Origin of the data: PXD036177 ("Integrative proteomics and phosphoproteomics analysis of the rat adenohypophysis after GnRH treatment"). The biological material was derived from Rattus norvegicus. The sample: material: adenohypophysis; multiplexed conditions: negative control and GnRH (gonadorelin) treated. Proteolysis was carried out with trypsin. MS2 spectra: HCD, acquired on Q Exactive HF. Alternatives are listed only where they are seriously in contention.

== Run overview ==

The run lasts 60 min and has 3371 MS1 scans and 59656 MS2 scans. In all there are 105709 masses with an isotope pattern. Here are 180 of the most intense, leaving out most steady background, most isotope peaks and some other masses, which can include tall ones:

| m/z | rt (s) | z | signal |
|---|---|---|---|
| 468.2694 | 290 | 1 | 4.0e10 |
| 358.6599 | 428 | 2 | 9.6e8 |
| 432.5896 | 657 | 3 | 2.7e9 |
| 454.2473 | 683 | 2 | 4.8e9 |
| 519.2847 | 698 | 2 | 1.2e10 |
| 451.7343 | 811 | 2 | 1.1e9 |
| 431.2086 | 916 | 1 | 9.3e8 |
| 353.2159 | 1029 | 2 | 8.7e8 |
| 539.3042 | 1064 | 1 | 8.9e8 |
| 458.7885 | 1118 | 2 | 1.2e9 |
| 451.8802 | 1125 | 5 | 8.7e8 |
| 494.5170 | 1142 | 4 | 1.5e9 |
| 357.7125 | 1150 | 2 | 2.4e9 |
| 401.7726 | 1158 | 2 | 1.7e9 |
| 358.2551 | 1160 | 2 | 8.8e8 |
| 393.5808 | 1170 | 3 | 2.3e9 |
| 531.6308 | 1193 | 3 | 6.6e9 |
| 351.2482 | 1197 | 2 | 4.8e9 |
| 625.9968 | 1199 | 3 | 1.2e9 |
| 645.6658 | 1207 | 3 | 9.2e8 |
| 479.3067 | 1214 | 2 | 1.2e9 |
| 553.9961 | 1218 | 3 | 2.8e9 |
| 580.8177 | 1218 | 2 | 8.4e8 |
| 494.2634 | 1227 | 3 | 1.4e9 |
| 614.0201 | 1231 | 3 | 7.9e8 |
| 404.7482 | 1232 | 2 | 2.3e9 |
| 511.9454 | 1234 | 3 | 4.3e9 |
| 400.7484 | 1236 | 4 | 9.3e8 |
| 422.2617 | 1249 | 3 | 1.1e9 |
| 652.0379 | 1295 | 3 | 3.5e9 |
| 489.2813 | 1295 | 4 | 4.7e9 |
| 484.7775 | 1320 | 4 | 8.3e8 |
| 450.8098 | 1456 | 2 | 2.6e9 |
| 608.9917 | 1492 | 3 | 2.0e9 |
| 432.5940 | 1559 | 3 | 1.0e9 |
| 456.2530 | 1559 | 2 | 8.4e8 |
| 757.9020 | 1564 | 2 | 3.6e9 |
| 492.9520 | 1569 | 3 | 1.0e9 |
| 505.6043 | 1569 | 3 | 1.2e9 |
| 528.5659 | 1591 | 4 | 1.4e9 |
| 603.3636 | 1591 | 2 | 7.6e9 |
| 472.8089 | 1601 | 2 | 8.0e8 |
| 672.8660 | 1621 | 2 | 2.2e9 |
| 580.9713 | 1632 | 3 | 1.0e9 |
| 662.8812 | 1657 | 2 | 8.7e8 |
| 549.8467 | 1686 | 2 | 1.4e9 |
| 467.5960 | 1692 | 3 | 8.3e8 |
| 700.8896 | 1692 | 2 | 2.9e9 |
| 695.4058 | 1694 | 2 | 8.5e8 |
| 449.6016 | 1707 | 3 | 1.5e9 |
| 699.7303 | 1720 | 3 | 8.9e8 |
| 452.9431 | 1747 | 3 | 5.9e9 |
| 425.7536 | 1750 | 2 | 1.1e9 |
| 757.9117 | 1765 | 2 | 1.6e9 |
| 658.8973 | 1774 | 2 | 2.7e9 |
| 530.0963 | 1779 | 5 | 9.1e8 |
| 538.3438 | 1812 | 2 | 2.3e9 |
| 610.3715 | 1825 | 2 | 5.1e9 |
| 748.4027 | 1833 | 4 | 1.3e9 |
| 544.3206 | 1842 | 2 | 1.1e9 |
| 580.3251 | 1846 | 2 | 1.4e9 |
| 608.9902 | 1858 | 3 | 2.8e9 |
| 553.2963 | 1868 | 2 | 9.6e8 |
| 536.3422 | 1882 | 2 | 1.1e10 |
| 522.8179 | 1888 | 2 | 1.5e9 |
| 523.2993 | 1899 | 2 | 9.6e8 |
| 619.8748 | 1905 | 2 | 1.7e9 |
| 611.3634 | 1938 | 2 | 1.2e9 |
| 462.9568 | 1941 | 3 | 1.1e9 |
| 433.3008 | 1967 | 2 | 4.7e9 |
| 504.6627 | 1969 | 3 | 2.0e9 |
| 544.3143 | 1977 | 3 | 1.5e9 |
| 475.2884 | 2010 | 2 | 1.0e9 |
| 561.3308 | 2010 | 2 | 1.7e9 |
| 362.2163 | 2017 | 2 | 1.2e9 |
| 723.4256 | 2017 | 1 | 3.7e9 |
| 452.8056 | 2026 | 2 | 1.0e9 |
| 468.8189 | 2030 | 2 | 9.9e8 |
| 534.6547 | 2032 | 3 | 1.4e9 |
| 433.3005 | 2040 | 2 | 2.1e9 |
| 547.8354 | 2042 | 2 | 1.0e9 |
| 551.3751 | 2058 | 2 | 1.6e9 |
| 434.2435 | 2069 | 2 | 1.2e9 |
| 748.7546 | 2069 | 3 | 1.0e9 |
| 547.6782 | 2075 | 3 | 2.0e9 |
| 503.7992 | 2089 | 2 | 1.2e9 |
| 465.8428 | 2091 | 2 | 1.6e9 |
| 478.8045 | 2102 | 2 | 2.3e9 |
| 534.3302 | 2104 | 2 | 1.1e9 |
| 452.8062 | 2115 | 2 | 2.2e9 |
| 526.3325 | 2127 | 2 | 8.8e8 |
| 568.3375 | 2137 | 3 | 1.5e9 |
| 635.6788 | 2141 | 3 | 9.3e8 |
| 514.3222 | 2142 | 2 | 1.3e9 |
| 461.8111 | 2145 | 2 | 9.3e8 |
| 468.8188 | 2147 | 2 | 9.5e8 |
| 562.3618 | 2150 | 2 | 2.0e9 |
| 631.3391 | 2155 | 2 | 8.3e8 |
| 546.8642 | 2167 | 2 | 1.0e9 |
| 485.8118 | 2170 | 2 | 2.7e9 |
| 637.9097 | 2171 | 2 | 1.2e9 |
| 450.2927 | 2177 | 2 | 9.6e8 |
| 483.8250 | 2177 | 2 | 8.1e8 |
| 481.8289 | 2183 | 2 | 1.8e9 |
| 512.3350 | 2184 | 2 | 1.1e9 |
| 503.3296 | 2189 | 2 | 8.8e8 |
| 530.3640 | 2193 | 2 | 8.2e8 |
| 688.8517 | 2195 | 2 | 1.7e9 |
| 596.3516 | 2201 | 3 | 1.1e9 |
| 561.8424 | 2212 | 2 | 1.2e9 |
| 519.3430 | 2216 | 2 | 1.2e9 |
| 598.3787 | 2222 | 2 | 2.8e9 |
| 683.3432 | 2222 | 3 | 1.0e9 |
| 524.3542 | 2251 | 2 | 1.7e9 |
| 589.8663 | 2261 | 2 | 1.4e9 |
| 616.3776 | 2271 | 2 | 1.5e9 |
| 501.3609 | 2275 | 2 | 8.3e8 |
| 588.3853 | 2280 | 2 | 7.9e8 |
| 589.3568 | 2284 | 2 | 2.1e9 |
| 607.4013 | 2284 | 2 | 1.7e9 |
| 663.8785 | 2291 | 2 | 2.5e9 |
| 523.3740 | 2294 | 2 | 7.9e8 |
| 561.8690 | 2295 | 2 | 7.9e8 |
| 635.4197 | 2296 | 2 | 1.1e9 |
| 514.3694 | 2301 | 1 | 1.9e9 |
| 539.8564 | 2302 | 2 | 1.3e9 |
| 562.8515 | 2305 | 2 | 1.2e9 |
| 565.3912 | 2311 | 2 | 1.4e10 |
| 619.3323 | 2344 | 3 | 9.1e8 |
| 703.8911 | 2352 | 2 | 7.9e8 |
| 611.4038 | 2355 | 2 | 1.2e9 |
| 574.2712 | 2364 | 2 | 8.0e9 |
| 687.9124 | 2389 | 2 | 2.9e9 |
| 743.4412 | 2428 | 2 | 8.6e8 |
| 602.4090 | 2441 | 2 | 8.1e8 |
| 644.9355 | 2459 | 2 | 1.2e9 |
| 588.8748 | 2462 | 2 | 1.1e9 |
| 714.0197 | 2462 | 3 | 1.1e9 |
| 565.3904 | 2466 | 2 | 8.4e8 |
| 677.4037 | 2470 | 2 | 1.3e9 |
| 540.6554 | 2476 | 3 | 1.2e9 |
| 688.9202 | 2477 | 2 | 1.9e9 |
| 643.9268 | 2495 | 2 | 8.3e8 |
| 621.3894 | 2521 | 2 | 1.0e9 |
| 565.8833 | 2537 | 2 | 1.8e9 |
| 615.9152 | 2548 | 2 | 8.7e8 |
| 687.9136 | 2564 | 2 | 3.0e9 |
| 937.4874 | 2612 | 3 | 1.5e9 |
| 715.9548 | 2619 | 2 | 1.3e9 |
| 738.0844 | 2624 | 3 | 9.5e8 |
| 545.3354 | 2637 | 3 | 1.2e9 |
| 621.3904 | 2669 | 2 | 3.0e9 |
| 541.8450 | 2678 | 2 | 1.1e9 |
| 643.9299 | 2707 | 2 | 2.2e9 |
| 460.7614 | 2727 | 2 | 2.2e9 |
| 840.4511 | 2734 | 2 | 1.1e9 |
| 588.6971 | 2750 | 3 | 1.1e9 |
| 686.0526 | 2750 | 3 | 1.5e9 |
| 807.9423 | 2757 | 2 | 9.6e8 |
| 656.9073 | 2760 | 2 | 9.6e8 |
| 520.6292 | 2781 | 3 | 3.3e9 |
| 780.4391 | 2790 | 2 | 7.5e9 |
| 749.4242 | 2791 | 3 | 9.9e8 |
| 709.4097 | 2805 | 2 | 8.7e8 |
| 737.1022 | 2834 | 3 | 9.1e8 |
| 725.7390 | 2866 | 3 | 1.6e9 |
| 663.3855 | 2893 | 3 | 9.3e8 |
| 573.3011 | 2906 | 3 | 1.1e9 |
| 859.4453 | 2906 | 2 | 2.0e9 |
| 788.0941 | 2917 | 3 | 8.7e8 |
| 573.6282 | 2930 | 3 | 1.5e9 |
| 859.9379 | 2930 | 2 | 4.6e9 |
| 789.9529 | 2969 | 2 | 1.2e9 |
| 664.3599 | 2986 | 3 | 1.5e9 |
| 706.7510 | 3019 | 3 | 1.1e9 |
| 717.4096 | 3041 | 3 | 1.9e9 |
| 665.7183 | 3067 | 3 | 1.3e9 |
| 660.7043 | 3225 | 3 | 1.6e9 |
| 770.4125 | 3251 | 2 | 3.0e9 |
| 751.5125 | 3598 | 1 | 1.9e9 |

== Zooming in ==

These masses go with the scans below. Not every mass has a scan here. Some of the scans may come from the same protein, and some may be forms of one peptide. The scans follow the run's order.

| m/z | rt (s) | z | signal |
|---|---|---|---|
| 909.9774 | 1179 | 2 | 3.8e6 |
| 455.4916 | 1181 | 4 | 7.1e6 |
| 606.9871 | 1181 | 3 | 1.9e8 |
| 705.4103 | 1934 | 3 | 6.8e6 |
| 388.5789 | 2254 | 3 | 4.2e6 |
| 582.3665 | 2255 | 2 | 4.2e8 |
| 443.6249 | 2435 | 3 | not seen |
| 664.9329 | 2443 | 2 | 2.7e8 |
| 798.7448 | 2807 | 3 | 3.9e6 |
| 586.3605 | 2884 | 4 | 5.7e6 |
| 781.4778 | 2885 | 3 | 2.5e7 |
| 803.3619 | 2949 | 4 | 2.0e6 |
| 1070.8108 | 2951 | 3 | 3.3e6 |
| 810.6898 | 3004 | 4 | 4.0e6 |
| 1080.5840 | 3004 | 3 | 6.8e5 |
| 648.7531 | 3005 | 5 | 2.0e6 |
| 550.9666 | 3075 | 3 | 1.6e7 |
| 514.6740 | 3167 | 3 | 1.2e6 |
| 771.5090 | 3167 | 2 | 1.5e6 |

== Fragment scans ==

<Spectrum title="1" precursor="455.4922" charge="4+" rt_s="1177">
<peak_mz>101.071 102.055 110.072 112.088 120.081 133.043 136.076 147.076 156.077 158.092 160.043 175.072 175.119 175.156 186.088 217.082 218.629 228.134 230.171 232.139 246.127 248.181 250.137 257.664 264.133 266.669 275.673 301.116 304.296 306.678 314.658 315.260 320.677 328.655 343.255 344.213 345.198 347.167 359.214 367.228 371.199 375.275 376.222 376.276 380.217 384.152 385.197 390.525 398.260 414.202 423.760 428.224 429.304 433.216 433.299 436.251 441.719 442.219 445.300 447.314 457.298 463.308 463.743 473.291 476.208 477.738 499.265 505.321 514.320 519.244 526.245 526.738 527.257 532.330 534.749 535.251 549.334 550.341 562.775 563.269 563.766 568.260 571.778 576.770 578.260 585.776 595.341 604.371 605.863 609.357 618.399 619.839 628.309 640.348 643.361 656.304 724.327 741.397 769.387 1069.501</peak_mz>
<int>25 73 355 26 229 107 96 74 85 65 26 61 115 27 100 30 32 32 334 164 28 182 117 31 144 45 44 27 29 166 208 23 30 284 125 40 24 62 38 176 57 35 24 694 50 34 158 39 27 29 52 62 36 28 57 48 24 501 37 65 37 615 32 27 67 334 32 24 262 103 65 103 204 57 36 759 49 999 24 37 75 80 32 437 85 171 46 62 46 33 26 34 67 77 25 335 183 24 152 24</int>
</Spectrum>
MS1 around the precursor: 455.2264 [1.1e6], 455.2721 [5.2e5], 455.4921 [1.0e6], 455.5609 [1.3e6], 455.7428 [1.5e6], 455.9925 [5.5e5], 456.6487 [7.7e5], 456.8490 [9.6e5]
Fragment annotation: 376.276 = y1, 463.308 = y2, 550.341 = y3, 275.673 = y3(2+), 359.214 = b1, 519.244 = b2, 656.304 = b3, 328.655 = b3(2+), 769.387 = b4, 385.197 = b4(2+), 442.219 = b5(2+), 477.738 = b6(2+), 1069.501 = b7, 535.251 = b7(2+), 585.776 = b8(2+), 445.300 = y2-H2O, 532.330 = y3-H2O, 266.669 = y3-H2O(2+), 433.216 = b5-H2O(2+), 526.245 = b7-H2O(2+), 526.738 = b7-NH3(2+), 576.770 = b8-H2O(2+), 628.309 = a3, 741.397 = a4, 147.076 = int. SS-CO, 158.092 = int. NA-CO, 175.072 = int. SS, 186.088 = int. NA, 217.082 = int. DT, 228.134 = int. LN, 301.116 = int. NAD, 414.202 = int. LNAD, 102.055 = imm E, 110.072 = imm H, 133.043 = imm C(cam), 230.171 = tag ion
Candidate peptides:
  (tmt)-EC(cam)HLNADTVSSK(tmt) | 0.99
From: AP-2 complex subunit beta (Ap2b1, P62944)
Further peaks fit a co-eluting peptide: (tmt)-HC(cam)IFTEDGR [z=3] - 175.119 = y1, 232.139 = y2, 347.167 = y3, 476.208 = y4, 527.257 = b2, 640.348 = b3, 724.327 = y6

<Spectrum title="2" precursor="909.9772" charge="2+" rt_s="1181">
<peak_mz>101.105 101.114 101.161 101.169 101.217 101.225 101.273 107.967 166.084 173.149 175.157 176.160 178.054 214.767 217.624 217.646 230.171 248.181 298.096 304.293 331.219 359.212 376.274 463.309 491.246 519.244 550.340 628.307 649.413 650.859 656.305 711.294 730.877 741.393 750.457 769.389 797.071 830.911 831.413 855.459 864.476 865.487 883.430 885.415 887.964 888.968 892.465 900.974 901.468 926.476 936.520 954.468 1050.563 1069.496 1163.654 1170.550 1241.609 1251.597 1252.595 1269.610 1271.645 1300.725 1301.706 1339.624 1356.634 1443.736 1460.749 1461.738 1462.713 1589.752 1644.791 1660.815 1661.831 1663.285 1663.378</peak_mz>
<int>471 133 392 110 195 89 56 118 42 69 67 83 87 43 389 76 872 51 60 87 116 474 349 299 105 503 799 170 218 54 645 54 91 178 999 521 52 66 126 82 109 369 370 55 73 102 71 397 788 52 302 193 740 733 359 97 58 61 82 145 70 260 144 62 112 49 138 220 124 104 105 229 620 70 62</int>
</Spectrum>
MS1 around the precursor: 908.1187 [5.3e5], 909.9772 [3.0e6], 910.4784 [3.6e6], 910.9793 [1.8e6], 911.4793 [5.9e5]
The same neutral mass as scan 1, at another charge and at about the same time. Shared peaks include that scan's b1, b2, b3, b4, b7, y1, y2 and y3.
Fragment annotation: 376.274 = y1, 463.309 = y2, 550.340 = y3, 649.413 = y4, 750.457 = y5, 865.487 = y6, 936.520 = y7, 1050.563 = y8, 1163.654 = y9, 1300.725 = y10, 650.859 = y10(2+), 1460.749 = y11, 730.877 = y11(2+), 359.212 = b1, 519.244 = b2, 656.305 = b3, 769.389 = b4, 883.430 = b5, 954.468 = b6, 1069.496 = b7, 1170.550 = b8, 1269.610 = b9, 1356.634 = b10, 1443.736 = y11-NH3, 1251.597 = b9-H2O, 1252.595 = b9-NH3, 1339.624 = b10-NH3, 331.219 = a1, 491.246 = a2, 628.307 = a3, 741.393 = a4, 926.476 = a6, 900.974 = p-H2O(2+), 901.468 = p-NH3(2+), 298.096 = int. C(cam)H, 230.171 = tag ion
Candidate peptides:
  (tmt)-EC(cam)HLNADTVSSK(tmt) | 0.99
From: AP-2 complex subunit beta (Ap2b1, P62944)

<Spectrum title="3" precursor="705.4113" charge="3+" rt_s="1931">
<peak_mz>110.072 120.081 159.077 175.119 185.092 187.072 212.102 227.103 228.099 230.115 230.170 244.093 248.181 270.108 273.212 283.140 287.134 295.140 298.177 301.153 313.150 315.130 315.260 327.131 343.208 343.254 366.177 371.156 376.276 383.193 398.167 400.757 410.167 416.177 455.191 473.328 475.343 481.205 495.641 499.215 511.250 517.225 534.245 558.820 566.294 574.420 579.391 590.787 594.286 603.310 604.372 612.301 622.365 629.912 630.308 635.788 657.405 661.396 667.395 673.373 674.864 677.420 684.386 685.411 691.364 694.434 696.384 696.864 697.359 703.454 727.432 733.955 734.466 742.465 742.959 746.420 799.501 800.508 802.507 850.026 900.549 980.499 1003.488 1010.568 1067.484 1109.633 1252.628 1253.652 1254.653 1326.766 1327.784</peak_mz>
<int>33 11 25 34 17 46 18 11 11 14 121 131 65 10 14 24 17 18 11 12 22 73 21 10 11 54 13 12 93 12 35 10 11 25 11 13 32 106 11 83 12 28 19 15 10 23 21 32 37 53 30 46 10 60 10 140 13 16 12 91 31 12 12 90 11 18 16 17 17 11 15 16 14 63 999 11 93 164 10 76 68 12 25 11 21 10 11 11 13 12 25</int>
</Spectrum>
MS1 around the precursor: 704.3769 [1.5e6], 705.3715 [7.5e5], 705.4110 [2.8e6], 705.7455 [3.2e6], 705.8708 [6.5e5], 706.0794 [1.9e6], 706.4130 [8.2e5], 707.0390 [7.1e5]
Fragment annotation: 376.276 = y1, 475.343 = y2, 703.454 = y4, 800.508 = y5, 400.757 = y5(2+), 579.391 = y6(2+), 629.912 = y7(2+), 694.434 = y8(2+), 742.959 = y9(2+), 799.501 = y10(2+), 850.026 = y11(2+), 900.549 = y12(2+), 187.072 = b2, 244.093 = b3, 315.130 = b4, 416.177 = b5, 517.225 = b6, 630.308 = b7, 733.955 = y9-H2O(2+), 398.167 = b5-H2O, 499.215 = b6-H2O, 612.301 = b7-H2O, 159.077 = a2, 287.134 = a4, 212.102 = int. GAT-H2O, 227.103 = int. PE, 230.115 = int. GAT, 301.153 = int. AGAT, 685.411 = int. PETK(tmt), 230.170 = tag ion
Candidate peptides:
  DAGATTIPETK(tmt)PEVVK(tmt) | 0.99
From: High mobility group nucleosome-binding domain-containing protein 5 (Hmgn5, B4F777)

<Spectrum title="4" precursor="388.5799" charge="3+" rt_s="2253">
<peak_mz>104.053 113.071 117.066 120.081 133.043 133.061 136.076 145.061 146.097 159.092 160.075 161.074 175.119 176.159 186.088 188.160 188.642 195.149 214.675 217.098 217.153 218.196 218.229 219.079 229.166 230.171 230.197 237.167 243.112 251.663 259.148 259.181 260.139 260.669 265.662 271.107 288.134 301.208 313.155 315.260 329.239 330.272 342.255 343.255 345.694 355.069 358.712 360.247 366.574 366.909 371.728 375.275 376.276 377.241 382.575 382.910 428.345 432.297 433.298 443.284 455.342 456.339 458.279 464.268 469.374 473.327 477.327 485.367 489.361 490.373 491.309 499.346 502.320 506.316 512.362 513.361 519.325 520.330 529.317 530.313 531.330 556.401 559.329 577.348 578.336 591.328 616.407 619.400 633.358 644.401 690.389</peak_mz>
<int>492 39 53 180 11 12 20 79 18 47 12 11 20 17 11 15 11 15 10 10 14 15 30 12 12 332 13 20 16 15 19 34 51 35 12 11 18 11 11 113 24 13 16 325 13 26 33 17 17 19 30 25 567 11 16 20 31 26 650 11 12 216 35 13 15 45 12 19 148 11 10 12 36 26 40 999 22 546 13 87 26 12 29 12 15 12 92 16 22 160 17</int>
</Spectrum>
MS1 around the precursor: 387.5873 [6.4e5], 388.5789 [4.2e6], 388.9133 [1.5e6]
Fragment annotation: 376.276 = y1, 188.642 = y1(2+), 433.298 = y2, 217.153 = y2(2+), 520.330 = y3, 260.669 = y3(2+), 343.255 = b1, 456.339 = b2, 513.361 = b3, 644.401 = b4, 502.320 = y3-H2O, 251.663 = y3-H2O(2+), 633.358 = y4-H2O, 690.389 = y5-H2O, 345.694 = y5-H2O(2+), 315.260 = a1, 428.345 = a2, 485.367 = a3, 616.407 = a4, 382.575 = p-H2O(3+), 117.066 = int. SG-CO, 145.061 = int. SG, 219.079 = int. MS, 104.053 = imm M, 230.171 = tag ion, 382.910 = p-H2O(3+) isotope
Candidate peptides:
  (tmt)-LLGMSGK(tmt) | 0.98
From: Nucleophosmin (Npm1, P13084)

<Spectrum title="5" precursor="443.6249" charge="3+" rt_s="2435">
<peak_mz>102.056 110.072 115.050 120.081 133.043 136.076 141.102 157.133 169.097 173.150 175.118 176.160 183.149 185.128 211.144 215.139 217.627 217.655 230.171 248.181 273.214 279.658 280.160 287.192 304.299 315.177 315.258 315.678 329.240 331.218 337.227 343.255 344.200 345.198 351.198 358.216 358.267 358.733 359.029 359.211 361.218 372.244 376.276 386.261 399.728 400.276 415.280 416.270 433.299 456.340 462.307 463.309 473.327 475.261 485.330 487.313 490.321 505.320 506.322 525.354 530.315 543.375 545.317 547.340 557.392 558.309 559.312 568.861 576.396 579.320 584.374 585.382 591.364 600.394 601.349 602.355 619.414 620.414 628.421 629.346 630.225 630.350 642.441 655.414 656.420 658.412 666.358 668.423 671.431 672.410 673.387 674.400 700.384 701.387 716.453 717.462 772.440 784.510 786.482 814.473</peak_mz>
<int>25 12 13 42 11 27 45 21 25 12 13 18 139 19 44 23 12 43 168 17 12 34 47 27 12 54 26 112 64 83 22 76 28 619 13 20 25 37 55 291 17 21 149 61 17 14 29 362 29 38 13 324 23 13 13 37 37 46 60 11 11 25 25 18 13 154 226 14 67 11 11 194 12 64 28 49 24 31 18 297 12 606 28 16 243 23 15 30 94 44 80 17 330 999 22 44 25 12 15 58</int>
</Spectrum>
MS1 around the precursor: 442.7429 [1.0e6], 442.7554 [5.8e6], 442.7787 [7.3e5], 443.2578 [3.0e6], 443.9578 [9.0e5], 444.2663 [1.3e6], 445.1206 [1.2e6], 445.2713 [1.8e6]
Fragment annotation: 376.276 = y1, 463.309 = y2, 576.396 = y3, 337.227 = y4(2+), 343.255 = b1, 456.340 = b2, 585.382 = b3, 656.420 = b4, 358.267 = y1-H2O, 315.258 = a1, 557.392 = a3, 628.421 = a4, 102.056 = imm E, 230.171 = tag ion
Candidate peptides:
  (tmt)-IIEAPISK(tmt) | 0.90
From: High mobility group nucleosome-binding domain-containing protein 5 (Hmgn5, B4F777)

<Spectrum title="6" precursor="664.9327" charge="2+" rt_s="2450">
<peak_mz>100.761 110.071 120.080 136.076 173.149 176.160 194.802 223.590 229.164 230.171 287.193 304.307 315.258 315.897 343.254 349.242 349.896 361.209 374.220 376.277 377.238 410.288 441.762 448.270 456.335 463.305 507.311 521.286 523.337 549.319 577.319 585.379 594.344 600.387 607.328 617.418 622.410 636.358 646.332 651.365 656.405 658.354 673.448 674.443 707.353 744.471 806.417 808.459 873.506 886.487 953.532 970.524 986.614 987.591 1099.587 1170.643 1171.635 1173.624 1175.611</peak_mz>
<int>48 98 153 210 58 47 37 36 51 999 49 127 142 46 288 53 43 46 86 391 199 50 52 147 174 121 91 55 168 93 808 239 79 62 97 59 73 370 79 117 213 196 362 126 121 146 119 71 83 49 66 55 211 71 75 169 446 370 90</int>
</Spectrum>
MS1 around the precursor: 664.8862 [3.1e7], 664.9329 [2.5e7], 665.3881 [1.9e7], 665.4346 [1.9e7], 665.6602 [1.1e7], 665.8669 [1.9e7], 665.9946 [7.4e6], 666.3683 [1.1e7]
Same neutral mass as scan 5, in a different charge state and at about the same time. Shared peaks include scan 5's b1, b2, b3, b4, y1 and y2.
Fragment annotation: 376.277 = y1, 463.305 = y2, 673.448 = y4, 744.471 = y5, 986.614 = y7, 343.254 = b1, 456.335 = b2, 585.379 = b3, 656.405 = b4, 315.258 = a1, 230.171 = tag ion
Candidate peptides:
  (tmt)-IIEAPISK(tmt) | 0.99
From: High mobility group nucleosome-binding domain-containing protein 5 (Hmgn5, B4F777)

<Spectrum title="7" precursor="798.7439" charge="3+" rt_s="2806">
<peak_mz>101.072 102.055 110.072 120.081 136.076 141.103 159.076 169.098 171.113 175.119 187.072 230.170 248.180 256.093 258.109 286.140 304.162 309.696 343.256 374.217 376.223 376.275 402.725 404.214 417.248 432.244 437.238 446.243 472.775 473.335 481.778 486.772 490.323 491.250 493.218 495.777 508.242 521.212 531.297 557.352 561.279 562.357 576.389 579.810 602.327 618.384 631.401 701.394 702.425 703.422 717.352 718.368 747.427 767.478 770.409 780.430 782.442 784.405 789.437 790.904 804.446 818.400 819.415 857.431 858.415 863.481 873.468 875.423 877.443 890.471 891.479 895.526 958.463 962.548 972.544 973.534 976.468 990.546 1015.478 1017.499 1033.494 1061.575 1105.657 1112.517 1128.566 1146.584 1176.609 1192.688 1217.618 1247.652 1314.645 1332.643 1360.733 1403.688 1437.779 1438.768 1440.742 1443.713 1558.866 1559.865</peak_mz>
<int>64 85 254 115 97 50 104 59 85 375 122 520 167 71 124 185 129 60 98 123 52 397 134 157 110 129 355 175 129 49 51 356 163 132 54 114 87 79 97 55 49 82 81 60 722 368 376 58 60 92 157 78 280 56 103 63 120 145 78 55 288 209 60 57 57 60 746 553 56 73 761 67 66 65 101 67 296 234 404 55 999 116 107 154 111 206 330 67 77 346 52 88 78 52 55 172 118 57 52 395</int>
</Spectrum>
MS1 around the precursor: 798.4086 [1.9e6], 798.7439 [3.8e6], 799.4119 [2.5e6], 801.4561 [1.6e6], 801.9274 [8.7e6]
Fragment annotation: 175.119 = y1, 304.162 = y2, 417.248 = y3, 602.327 = y5, 717.352 = y6, 818.400 = y7, 875.423 = y8, 976.468 = y9, 1033.494 = y10, 1146.584 = y11, 1217.618 = y12, 1332.643 = y13, 1403.688 = y14, 343.256 = b1, 490.323 = b2, 618.384 = b3, 747.427 = b4, 804.446 = b5, 891.479 = b6, 990.546 = b7, 1061.575 = b8, 1176.609 = b9, 1247.652 = b10, 1360.733 = b11, 958.463 = y9-H2O, 1015.478 = y10-H2O, 508.242 = y10-H2O(2+), 1128.566 = y11-H2O, 1314.645 = y13-H2O, 873.468 = b6-H2O, 972.544 = b7-H2O, 973.534 = b7-NH3, 863.481 = a6, 962.548 = a7, 159.076 = int. GT, 171.113 = int. VA, 187.072 = int. EG, 258.109 = int. QE, 286.140 = int. VAD, 101.072 = imm Q, 102.055 = imm E, 120.081 = imm F, 230.170 = tag ion
Candidate peptides:
  (tmt)-LFQEGSVADALGTGTDGQIER with an M+1 precursor | 0.99
From: Interleukin-6 receptor subunit beta (Il6st, Q7TQ89)

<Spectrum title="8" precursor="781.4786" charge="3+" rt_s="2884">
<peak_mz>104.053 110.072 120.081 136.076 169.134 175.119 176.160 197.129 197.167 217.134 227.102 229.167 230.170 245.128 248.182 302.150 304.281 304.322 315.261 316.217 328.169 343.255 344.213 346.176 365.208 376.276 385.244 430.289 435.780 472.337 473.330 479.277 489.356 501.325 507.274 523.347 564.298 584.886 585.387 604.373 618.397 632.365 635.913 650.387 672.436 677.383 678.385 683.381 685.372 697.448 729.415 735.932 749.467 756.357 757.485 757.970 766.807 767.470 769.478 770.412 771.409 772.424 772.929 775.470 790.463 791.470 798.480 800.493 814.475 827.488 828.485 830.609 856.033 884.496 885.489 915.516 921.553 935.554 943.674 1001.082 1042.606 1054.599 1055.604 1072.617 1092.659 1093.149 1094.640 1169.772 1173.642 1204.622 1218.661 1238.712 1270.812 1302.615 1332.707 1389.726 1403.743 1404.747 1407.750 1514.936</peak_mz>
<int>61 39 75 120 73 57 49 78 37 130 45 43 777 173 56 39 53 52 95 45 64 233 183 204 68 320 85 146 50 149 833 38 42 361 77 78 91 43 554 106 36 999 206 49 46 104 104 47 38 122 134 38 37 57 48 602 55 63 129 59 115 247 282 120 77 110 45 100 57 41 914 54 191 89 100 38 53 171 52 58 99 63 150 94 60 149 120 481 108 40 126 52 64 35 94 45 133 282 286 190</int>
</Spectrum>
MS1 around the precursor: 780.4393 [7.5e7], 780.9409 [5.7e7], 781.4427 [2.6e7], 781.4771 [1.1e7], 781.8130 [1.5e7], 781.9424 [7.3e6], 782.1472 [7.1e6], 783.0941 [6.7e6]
Fragment annotation: 376.276 = y1, 473.330 = y2, 943.674 = y4, 472.337 = y4(2+), 1169.772 = y6, 585.387 = y6(2+), 1270.812 = y7, 635.913 = y7(2+), 1514.936 = y9, 757.970 = y9(2+), 856.033 = y11(2+), 921.553 = y12(2+), 343.255 = b1, 430.289 = b2, 501.325 = b3, 632.365 = b4, 729.415 = b5, 828.485 = b6, 1072.617 = b8, 935.554 = b13(2+), 1054.599 = b8-H2O, 315.261 = a1, 604.373 = a4, 800.493 = a6, 775.470 = p-H2O(3+), 169.134 = int. PV-CO, 197.129 = int. PV, 217.134 = int. PF-CO, 227.102 = int. PE, 245.128 = int. PF, 328.169 = int. MPV, 346.176 = int. PFT, 697.448 = int. PELK(tmt), 104.053 = imm M, 120.081 = imm F, 230.170 = tag ion
Candidate peptides:
  (tmt)-LSAMPVPFTPELK(tmt)PK(tmt) | 0.99
From: High mobility group nucleosome-binding domain-containing protein 5 (Hmgn5, B4F777)
Further peaks fit a co-eluting peptide: (tmt)-NYGLLSC(cam)FK(tmt) [z=2] - 507.274 = b2, 523.347 = y2, 564.298 = b3, 677.383 = b4, 683.381 = y3, 770.412 = y4, 790.463 = b5

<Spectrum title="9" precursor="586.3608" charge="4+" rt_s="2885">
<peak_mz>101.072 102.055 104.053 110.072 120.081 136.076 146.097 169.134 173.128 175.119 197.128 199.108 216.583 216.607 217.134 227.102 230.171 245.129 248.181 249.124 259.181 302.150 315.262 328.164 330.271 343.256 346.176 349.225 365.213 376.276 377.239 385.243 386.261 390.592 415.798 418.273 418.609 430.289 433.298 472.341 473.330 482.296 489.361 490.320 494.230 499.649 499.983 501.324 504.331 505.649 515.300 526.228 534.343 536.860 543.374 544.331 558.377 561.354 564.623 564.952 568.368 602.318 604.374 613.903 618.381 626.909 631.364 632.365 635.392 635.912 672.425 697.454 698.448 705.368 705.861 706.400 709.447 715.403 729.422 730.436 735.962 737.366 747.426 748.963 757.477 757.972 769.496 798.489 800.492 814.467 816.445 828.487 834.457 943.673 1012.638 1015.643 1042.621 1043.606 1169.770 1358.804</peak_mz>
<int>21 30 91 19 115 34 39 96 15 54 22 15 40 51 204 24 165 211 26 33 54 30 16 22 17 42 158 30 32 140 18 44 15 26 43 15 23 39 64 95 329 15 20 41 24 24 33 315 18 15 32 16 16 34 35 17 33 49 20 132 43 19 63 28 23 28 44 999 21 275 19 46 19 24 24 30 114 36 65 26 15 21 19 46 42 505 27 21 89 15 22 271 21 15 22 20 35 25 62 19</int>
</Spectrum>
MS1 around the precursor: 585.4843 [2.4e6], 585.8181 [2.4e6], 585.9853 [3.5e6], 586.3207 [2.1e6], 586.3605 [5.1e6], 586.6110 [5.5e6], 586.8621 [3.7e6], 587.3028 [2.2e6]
Same neutral mass as scan 8, at another charge and at about the same time. The peaks in common include scan 8's b6, y1, y2, y4, y4(2+), y6, y7(2+) and y9(2+).
Fragment annotation: 376.276 = y1, 473.330 = y2, 415.798 = y3(2+), 943.673 = y4, 472.341 = y4(2+), 536.860 = y5(2+), 1169.770 = y6, 390.592 = y6(3+), 635.912 = y7(2+), 709.447 = y8(2+), 757.972 = y9(2+), 505.649 = y9(3+), 343.256 = b1, 430.289 = b2, 501.324 = b3, 632.365 = b4, 729.422 = b5, 828.487 = b6, 626.909 = y7-H2O(2+), 748.963 = y9-H2O(2+), 315.262 = a1, 604.374 = a4, 800.492 = a6, 169.134 = int. PV-CO, 197.128 = int. PV, 199.108 = int. TP, 217.134 = int. PF-CO, 227.102 = int. PE, 245.129 = int. PF, 249.124 = int. FT, 328.164 = int. PFT-H2O, 346.176 = int. PFT, 102.055 = imm E, 104.053 = imm M, 120.081 = imm F, 230.171 = tag ion
Candidate peptides:
  (tmt)-LSAMPVPFTPELK(tmt)PK(tmt) | 0.99
From: High mobility group nucleosome-binding domain-containing protein 5 (Hmgn5, B4F777)

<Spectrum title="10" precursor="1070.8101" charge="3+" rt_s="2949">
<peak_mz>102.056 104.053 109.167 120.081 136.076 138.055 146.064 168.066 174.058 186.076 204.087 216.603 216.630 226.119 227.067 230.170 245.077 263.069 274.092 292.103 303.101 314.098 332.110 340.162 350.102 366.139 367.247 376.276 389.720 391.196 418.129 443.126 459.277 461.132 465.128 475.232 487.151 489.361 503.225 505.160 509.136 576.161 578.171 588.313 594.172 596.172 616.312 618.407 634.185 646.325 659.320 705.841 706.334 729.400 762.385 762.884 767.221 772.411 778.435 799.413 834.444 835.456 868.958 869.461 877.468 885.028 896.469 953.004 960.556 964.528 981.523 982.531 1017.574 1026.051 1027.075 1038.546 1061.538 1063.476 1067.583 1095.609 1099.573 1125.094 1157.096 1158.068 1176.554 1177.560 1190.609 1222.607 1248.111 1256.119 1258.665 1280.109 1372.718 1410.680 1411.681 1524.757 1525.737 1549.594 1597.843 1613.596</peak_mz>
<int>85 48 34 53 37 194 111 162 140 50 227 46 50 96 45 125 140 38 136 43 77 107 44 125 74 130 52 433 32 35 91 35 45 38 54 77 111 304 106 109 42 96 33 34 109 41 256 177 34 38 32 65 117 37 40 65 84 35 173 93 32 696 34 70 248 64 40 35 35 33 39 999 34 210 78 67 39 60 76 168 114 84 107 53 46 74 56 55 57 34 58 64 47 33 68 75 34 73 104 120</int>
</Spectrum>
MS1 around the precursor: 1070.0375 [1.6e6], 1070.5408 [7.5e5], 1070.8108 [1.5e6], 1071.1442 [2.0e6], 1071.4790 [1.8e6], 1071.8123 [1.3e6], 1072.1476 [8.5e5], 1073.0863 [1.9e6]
Fragment annotation: 376.276 = y1, 489.361 = y2, 618.407 = y3, 778.435 = y4, 389.720 = y4(2+), 835.456 = y5, 982.531 = y6, 1095.609 = y7, 1258.665 = y8, 1372.718 = y9, 799.413 = y11(2+), 877.468 = y12(2+), 1026.051 = y15(2+), 1099.573 = y16(2+), 1222.607 = y18(2+), 1280.109 = y19(2+), 174.058 = b1, 303.101 = b2, 418.129 = b3, 505.160 = b4, 767.221 = b6, 1613.596 = b13, 868.958 = y12-NH3(2+), 1190.609 = y18-CH4SO(2+), 1248.111 = y19-CH4SO(2+), 487.151 = b4-H2O, 634.185 = b5-H2O, 1549.594 = b13-CH4SO, 146.064 = a1, 226.119 = int. PQ, 227.067 = int. ED-H2O, 245.077 = int. ED, 263.069 = int. M(ox)D, 314.098 = int. EDS-H2O, 332.110 = int. EDS, 340.162 = int. PQN, 350.102 = int. DSM(ox), 367.247 = int. PLR, 391.196 = int. NYL, 465.128 = int. DSM(ox)D, 503.225 = int. PQNY, 509.136 = int. M(ox)DMD, 616.312 = int. PQNYL, 102.056 = imm E, 104.053 = imm M, 120.081 = imm F, 136.076 = imm Y, 230.170 = tag ion, 869.461 = y12-NH3(2+) isotope
Candidate peptides:
  (ac)-MEDSM(ox)DMDM(ox)SPLRPQNYLFGC(cam)ELK(tmt) | 0.95
From: Nucleophosmin (Npm1, P13084)

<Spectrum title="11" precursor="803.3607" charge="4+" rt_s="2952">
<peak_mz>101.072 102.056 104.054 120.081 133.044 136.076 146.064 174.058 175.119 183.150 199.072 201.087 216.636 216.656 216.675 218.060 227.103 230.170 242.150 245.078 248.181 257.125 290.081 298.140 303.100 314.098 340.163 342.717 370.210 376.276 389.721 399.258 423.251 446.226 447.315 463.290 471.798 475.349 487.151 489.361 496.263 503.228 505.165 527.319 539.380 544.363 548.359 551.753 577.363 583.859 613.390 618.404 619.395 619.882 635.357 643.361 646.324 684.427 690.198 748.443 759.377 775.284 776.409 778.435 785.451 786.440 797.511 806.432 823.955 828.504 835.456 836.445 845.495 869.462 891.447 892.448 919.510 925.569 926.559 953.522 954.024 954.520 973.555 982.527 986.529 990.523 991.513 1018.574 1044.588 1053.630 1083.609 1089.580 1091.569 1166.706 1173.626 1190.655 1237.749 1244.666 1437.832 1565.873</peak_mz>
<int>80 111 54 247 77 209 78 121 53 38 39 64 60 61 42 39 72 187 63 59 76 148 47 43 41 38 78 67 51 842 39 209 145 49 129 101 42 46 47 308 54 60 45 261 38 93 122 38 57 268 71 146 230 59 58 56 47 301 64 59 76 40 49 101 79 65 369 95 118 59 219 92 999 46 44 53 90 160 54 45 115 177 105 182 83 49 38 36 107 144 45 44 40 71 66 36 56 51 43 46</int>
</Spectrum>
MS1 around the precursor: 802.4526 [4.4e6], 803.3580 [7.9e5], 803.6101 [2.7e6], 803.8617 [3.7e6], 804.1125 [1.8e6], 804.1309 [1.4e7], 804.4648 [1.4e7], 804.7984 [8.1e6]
Same neutral mass as scan 10, in a different charge state and at about the same time. A modification may sit on another residue here, which would move the fragments between the two sites. Shared peaks include scan 10's b4, y1, y2, y3, y4, y4(2+), y5 and y6.
Fragment annotation: 376.276 = y1, 489.361 = y2, 618.404 = y3, 778.435 = y4, 389.721 = y4(2+), 835.456 = y5, 982.527 = y6, 1091.569 = y16(2+), 174.058 = b1, 303.100 = b2, 505.165 = b4, 487.151 = b4-H2O, 146.064 = a1, 340.163 = int. PQN, 496.263 = int. RPQN, 503.228 = int. PQNY, 101.072 = imm Q, 102.056 = imm E, 104.054 = imm M, 120.081 = imm F, 133.044 = imm C(cam), 136.076 = imm Y, 230.170 = tag ion
Candidate peptides:
  (ac)-MEDSM(ox)DM(ox)DMSPLRPQNYLFGC(cam)ELK(tmt) | 0.60
  (ac)-MEDSMDM(ox)DM(ox)SPLRPQNYLFGC(cam)ELK(tmt) | 0.15
  (ac)-MEDSM(ox)DMDM(ox)SPLRPQNYLFGC(cam)ELK(tmt) | 0.10
From: Nucleophosmin (Npm1, P13084)
Further peaks fit a co-eluting peptide: (tmt)-ALQAAIQQLAEAQPEATAK(tmt) [z=3] - 447.315 = y2, 548.359 = y3, 613.390 = b4, 619.395 = y4, 684.427 = b5, 748.443 = y5, 797.511 = b6, 845.495 = y6, 925.569 = b7, 973.555 = y7, 1044.588 = y8, 1053.630 = b8, 1166.706 = b9, 1173.626 = y9, 1237.749 = b10, 1244.666 = y10, 1437.832 = b12

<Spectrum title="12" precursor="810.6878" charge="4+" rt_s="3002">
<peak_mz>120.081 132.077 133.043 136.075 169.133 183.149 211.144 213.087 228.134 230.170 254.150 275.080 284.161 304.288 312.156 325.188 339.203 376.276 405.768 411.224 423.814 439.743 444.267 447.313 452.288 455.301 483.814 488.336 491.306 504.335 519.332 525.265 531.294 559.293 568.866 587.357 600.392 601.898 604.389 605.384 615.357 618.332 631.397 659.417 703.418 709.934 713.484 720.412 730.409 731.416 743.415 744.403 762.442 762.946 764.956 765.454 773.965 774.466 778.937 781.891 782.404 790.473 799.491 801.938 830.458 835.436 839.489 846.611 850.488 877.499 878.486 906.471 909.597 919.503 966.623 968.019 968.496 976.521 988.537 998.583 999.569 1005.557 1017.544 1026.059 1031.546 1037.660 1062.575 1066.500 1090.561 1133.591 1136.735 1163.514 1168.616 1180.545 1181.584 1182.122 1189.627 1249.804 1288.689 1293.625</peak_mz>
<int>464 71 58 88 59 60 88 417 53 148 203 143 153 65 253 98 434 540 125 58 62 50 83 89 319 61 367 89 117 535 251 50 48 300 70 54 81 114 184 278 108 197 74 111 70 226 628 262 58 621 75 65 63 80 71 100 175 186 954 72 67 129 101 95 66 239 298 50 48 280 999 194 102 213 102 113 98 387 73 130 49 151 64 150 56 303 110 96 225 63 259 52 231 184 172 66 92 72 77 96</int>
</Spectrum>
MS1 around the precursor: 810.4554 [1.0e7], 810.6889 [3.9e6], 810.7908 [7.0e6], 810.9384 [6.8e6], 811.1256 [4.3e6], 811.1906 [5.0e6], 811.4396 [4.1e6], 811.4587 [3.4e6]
Fragment annotation: 376.276 = y1, 846.611 = y3, 423.814 = y3(2+), 488.336 = y4(2+), 601.898 = y6(2+), 659.417 = y7(2+), 709.934 = y8(2+), 773.965 = y9(2+), 839.489 = y10(2+), 919.503 = y11(2+), 976.521 = y12(2+), 1026.059 = y13(2+), 444.267 = b2, 531.294 = b3, 618.332 = b4, 731.416 = b5, 878.486 = b6, 1090.561 = b8, 1189.627 = b9, 1288.689 = b10, 764.956 = y9-H2O(2+), 765.454 = y9-NH3(2+), 968.019 = y12-NH3(2+), 1017.544 = y13-NH3(2+), 703.418 = a5, 850.488 = a6, 1062.575 = a8, 312.156 = int. PDV, 411.224 = int. PDVV, 525.265 = int. PDVVN, 600.392 = int. ELK(tmt), 120.081 = imm F, 133.043 = imm C(cam), 230.170 = tag ion, 774.466 = y9(2+) isotope
Candidate peptides:
  (tmt)-DVSSLFPDVVNC(cam)MQTDNLELK(tmt)K(tmt) | 0.99
From: AP-2 complex subunit beta (Ap2b1, P62944)

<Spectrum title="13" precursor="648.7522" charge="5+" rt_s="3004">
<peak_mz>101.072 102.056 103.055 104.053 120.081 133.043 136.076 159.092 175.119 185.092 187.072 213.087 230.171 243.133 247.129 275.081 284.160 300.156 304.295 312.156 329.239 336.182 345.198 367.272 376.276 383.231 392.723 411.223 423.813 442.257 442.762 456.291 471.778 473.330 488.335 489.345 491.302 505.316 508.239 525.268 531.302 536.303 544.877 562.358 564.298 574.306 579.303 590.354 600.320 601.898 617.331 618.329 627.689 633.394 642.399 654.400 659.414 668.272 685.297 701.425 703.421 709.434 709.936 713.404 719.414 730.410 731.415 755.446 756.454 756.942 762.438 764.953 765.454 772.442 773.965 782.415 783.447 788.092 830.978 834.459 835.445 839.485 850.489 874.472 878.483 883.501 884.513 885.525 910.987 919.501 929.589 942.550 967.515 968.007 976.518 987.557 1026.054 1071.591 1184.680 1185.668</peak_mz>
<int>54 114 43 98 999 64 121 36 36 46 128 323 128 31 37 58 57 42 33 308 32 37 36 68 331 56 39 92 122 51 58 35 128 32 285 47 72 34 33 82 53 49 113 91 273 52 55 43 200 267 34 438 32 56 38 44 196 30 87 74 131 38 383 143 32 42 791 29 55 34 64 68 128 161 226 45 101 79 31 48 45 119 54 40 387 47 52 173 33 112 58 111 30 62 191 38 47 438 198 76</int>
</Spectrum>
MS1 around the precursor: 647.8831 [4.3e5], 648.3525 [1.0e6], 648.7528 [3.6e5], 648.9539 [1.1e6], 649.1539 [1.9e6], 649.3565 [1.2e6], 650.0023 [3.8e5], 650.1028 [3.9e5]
The same neutral mass as scan 12, in a different charge state and at about the same time. Shared peaks include that scan's y6(2+), y7(2+), y8(2+), y9(2+), y10(2+), y11(2+), y12(2+) and y13(2+).
Fragment annotation: 376.276 = y1, 367.272 = y2(2+), 423.813 = y3(2+), 488.335 = y4(2+), 544.877 = y5(2+), 601.898 = y6(2+), 659.414 = y7(2+), 709.936 = y8(2+), 773.965 = y9(2+), 839.485 = y10(2+), 919.501 = y11(2+), 976.518 = y12(2+), 1026.054 = y13(2+), 788.092 = y16(3+), 345.198 = b1, 531.302 = b3, 618.329 = b4, 731.415 = b5, 878.483 = b6, 701.425 = y8-NH3(2+), 764.953 = y9-H2O(2+), 765.454 = y9-NH3(2+), 830.978 = y10-NH3(2+), 910.987 = y11-NH3(2+), 967.515 = y12-H2O(2+), 968.007 = y12-NH3(2+), 600.320 = b4-H2O, 713.404 = b5-H2O, 703.421 = a5, 850.489 = a6, 185.092 = int. PD-CO, 213.087 = int. PD, 243.133 = int. LE, 275.081 = int. NC(cam), 312.156 = int. PDV, 411.223 = int. PDVV, 525.268 = int. PDVVN, 685.297 = int. PDVVNC(cam), 101.072 = imm Q, 102.056 = imm E, 104.053 = imm M, 120.081 = imm F, 133.043 = imm C(cam), 230.171 = tag ion
Candidate peptides:
  (tmt)-DVSSLFPDVVNC(cam)MQTDNLELK(tmt)K(tmt) | 0.99
From: AP-2 complex subunit beta (Ap2b1, P62944)

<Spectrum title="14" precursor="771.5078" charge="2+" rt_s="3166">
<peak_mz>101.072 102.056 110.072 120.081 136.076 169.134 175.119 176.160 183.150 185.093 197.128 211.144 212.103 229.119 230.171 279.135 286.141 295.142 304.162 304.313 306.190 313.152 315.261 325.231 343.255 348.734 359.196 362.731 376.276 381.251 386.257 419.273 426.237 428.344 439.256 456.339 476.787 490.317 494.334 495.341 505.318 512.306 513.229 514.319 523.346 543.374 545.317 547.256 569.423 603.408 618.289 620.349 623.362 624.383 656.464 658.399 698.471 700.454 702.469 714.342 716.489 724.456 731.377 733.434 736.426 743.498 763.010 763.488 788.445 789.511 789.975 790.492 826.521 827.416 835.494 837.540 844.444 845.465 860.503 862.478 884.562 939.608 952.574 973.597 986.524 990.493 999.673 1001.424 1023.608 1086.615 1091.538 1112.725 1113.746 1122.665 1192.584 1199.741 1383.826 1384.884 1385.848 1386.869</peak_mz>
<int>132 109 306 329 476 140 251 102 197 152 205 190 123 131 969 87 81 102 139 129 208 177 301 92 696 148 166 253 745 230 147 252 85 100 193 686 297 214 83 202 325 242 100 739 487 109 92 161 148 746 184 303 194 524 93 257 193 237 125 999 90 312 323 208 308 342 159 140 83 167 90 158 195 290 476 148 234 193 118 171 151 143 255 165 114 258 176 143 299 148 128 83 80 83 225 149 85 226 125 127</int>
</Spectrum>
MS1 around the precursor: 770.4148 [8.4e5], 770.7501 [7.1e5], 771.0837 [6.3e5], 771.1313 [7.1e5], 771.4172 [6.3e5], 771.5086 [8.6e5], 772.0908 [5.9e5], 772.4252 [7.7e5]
Fragment annotation: 376.276 = y1, 490.317 = y2, 603.408 = y3, 716.489 = y4, 973.597 = y6, 1199.741 = y8, 343.255 = b1, 456.339 = b2, 569.423 = b3, 698.471 = b4, 826.521 = b5, 939.608 = b6, 315.261 = a1, 428.344 = a2, 101.072 = imm Q, 102.056 = imm E, 230.171 = tag ion
Candidate peptides:
  (tmt)-LLLEQILNK(tmt) | 0.99
From: Origin recognition complex subunit 5 (Orc5, A0A0G2K6D6)
Further peaks fit a co-eluting peptide: (tmt)-GVQPLLDAVTTYLPSPEER [z=3] - 175.119 = y1, 304.162 = y2, 514.319 = b3, 714.342 = y6, 724.456 = b5, 837.540 = b6, 952.574 = b7, 990.493 = y8, 1023.608 = b8, 1091.538 = y9, 1192.584 = y10

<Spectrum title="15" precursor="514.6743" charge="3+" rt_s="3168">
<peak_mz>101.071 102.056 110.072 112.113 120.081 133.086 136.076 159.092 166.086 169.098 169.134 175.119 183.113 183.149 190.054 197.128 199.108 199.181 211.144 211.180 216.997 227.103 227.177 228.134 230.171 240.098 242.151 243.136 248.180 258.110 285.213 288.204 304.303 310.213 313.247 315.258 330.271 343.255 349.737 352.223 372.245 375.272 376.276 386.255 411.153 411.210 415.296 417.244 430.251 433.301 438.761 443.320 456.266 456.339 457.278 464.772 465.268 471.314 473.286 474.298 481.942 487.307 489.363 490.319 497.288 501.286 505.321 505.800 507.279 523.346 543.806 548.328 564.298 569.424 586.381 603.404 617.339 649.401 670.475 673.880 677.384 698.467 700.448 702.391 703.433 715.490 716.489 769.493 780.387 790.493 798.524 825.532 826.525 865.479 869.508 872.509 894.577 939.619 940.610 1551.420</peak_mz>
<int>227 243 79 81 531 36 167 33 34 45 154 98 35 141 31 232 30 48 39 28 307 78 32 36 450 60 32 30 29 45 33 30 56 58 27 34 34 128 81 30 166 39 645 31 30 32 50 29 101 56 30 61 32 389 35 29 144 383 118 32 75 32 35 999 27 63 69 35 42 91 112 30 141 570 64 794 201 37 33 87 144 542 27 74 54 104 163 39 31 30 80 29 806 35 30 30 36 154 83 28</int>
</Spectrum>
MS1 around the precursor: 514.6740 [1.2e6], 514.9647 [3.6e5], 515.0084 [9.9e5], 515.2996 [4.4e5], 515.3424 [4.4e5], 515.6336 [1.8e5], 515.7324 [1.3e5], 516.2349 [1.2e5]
The same neutral mass as scan 14, at another charge and at about the same time. The peaks in common include that scan's b3, b4, b5, b6, y1, y2, y3 and y4.
Fragment annotation: 376.276 = y1, 490.319 = y2, 603.404 = y3, 716.489 = y4, 343.255 = b1, 456.339 = b2, 569.424 = b3, 698.467 = b4, 826.525 = b5, 939.619 = b6, 586.381 = y3-NH3, 315.258 = a1, 670.475 = a4, 199.181 = int. LL-CO, 227.177 = int. LL, 228.134 = int. LN, 240.098 = int. EQ-H2O, 242.151 = int. QI, 243.136 = int. LE, 258.110 = int. EQ, 101.071 = imm Q, 102.056 = imm E, 230.171 = tag ion
Candidate peptides:
  (tmt)-LLLEQILNK(tmt) | 0.99
From: Origin recognition complex subunit 5 (Orc5, A0A0G2K6D6)

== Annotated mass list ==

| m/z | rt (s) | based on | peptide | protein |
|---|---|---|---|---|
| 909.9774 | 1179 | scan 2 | (tmt)-EC(cam)HLNADTVSSK(tmt) | Ap2b1 |
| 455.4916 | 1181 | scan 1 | (tmt)-EC(cam)HLNADTVSSK(tmt) | Ap2b1 |
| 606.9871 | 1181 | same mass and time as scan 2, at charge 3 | (tmt)-EC(cam)HLNADTVSSK(tmt) | Ap2b1 |
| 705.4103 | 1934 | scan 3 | DAGATTIPETK(tmt)PEVVK(tmt) | Hmgn5 |
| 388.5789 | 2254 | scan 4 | (tmt)-LLGMSGK(tmt) | Npm1 |
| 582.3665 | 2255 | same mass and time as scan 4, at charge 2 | (tmt)-LLGMSGK(tmt) | Npm1 |
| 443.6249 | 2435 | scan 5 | (tmt)-IIEAPISK(tmt) | Hmgn5 |
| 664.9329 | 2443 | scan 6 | (tmt)-IIEAPISK(tmt) | Hmgn5 |
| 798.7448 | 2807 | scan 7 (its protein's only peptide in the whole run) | (tmt)-LFQEGSVADALGTGTDGQIER with an M+1 precursor | Il6st (rests on one peptide) |
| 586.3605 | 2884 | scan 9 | (tmt)-LSAMPVPFTPELK(tmt)PK(tmt) | Hmgn5 |
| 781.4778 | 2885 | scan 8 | (tmt)-LSAMPVPFTPELK(tmt)PK(tmt) | Hmgn5 |
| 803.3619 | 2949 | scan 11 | (ac)-MEDSM(ox)DM(ox)DMSPLRPQNYLFGC(cam)ELK(tmt) (site uncertain) | Npm1 |
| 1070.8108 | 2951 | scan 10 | (ac)-MEDSM(ox)DMDM(ox)SPLRPQNYLFGC(cam)ELK(tmt) | Npm1 |
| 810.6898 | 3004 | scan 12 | (tmt)-DVSSLFPDVVNC(cam)MQTDNLELK(tmt)K(tmt) | Ap2b1 |
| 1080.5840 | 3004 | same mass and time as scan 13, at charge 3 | (tmt)-DVSSLFPDVVNC(cam)MQTDNLELK(tmt)K(tmt) | Ap2b1 |
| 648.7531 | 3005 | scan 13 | (tmt)-DVSSLFPDVVNC(cam)MQTDNLELK(tmt)K(tmt) | Ap2b1 |
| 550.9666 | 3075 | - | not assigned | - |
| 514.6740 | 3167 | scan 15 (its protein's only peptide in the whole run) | (tmt)-LLLEQILNK(tmt) | Orc5 (rests on one peptide) |
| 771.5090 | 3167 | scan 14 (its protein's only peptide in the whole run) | (tmt)-LLLEQILNK(tmt) | Orc5 (rests on one peptide) |

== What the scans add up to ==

- Scans 1, 2, 12 and 13: 2 peptides of AP-2 complex subunit beta (Ap2b1, P62944). These scans cover residues 46-67 and 856-867 of its 937 residues.
- Scans 3, 5, 6, 8 and 9: 3 peptides of High mobility group nucleosome-binding domain-containing protein 5 (Hmgn5, B4F777). These scans cover residues 21-35, 54-69 and 84-91 of its 429 residues.
- Scans 4, 10 and 11: 2 peptides of Nucleophosmin (Npm1, P13084). These scans cover residues 1-24 and 135-141 of its 292 residues.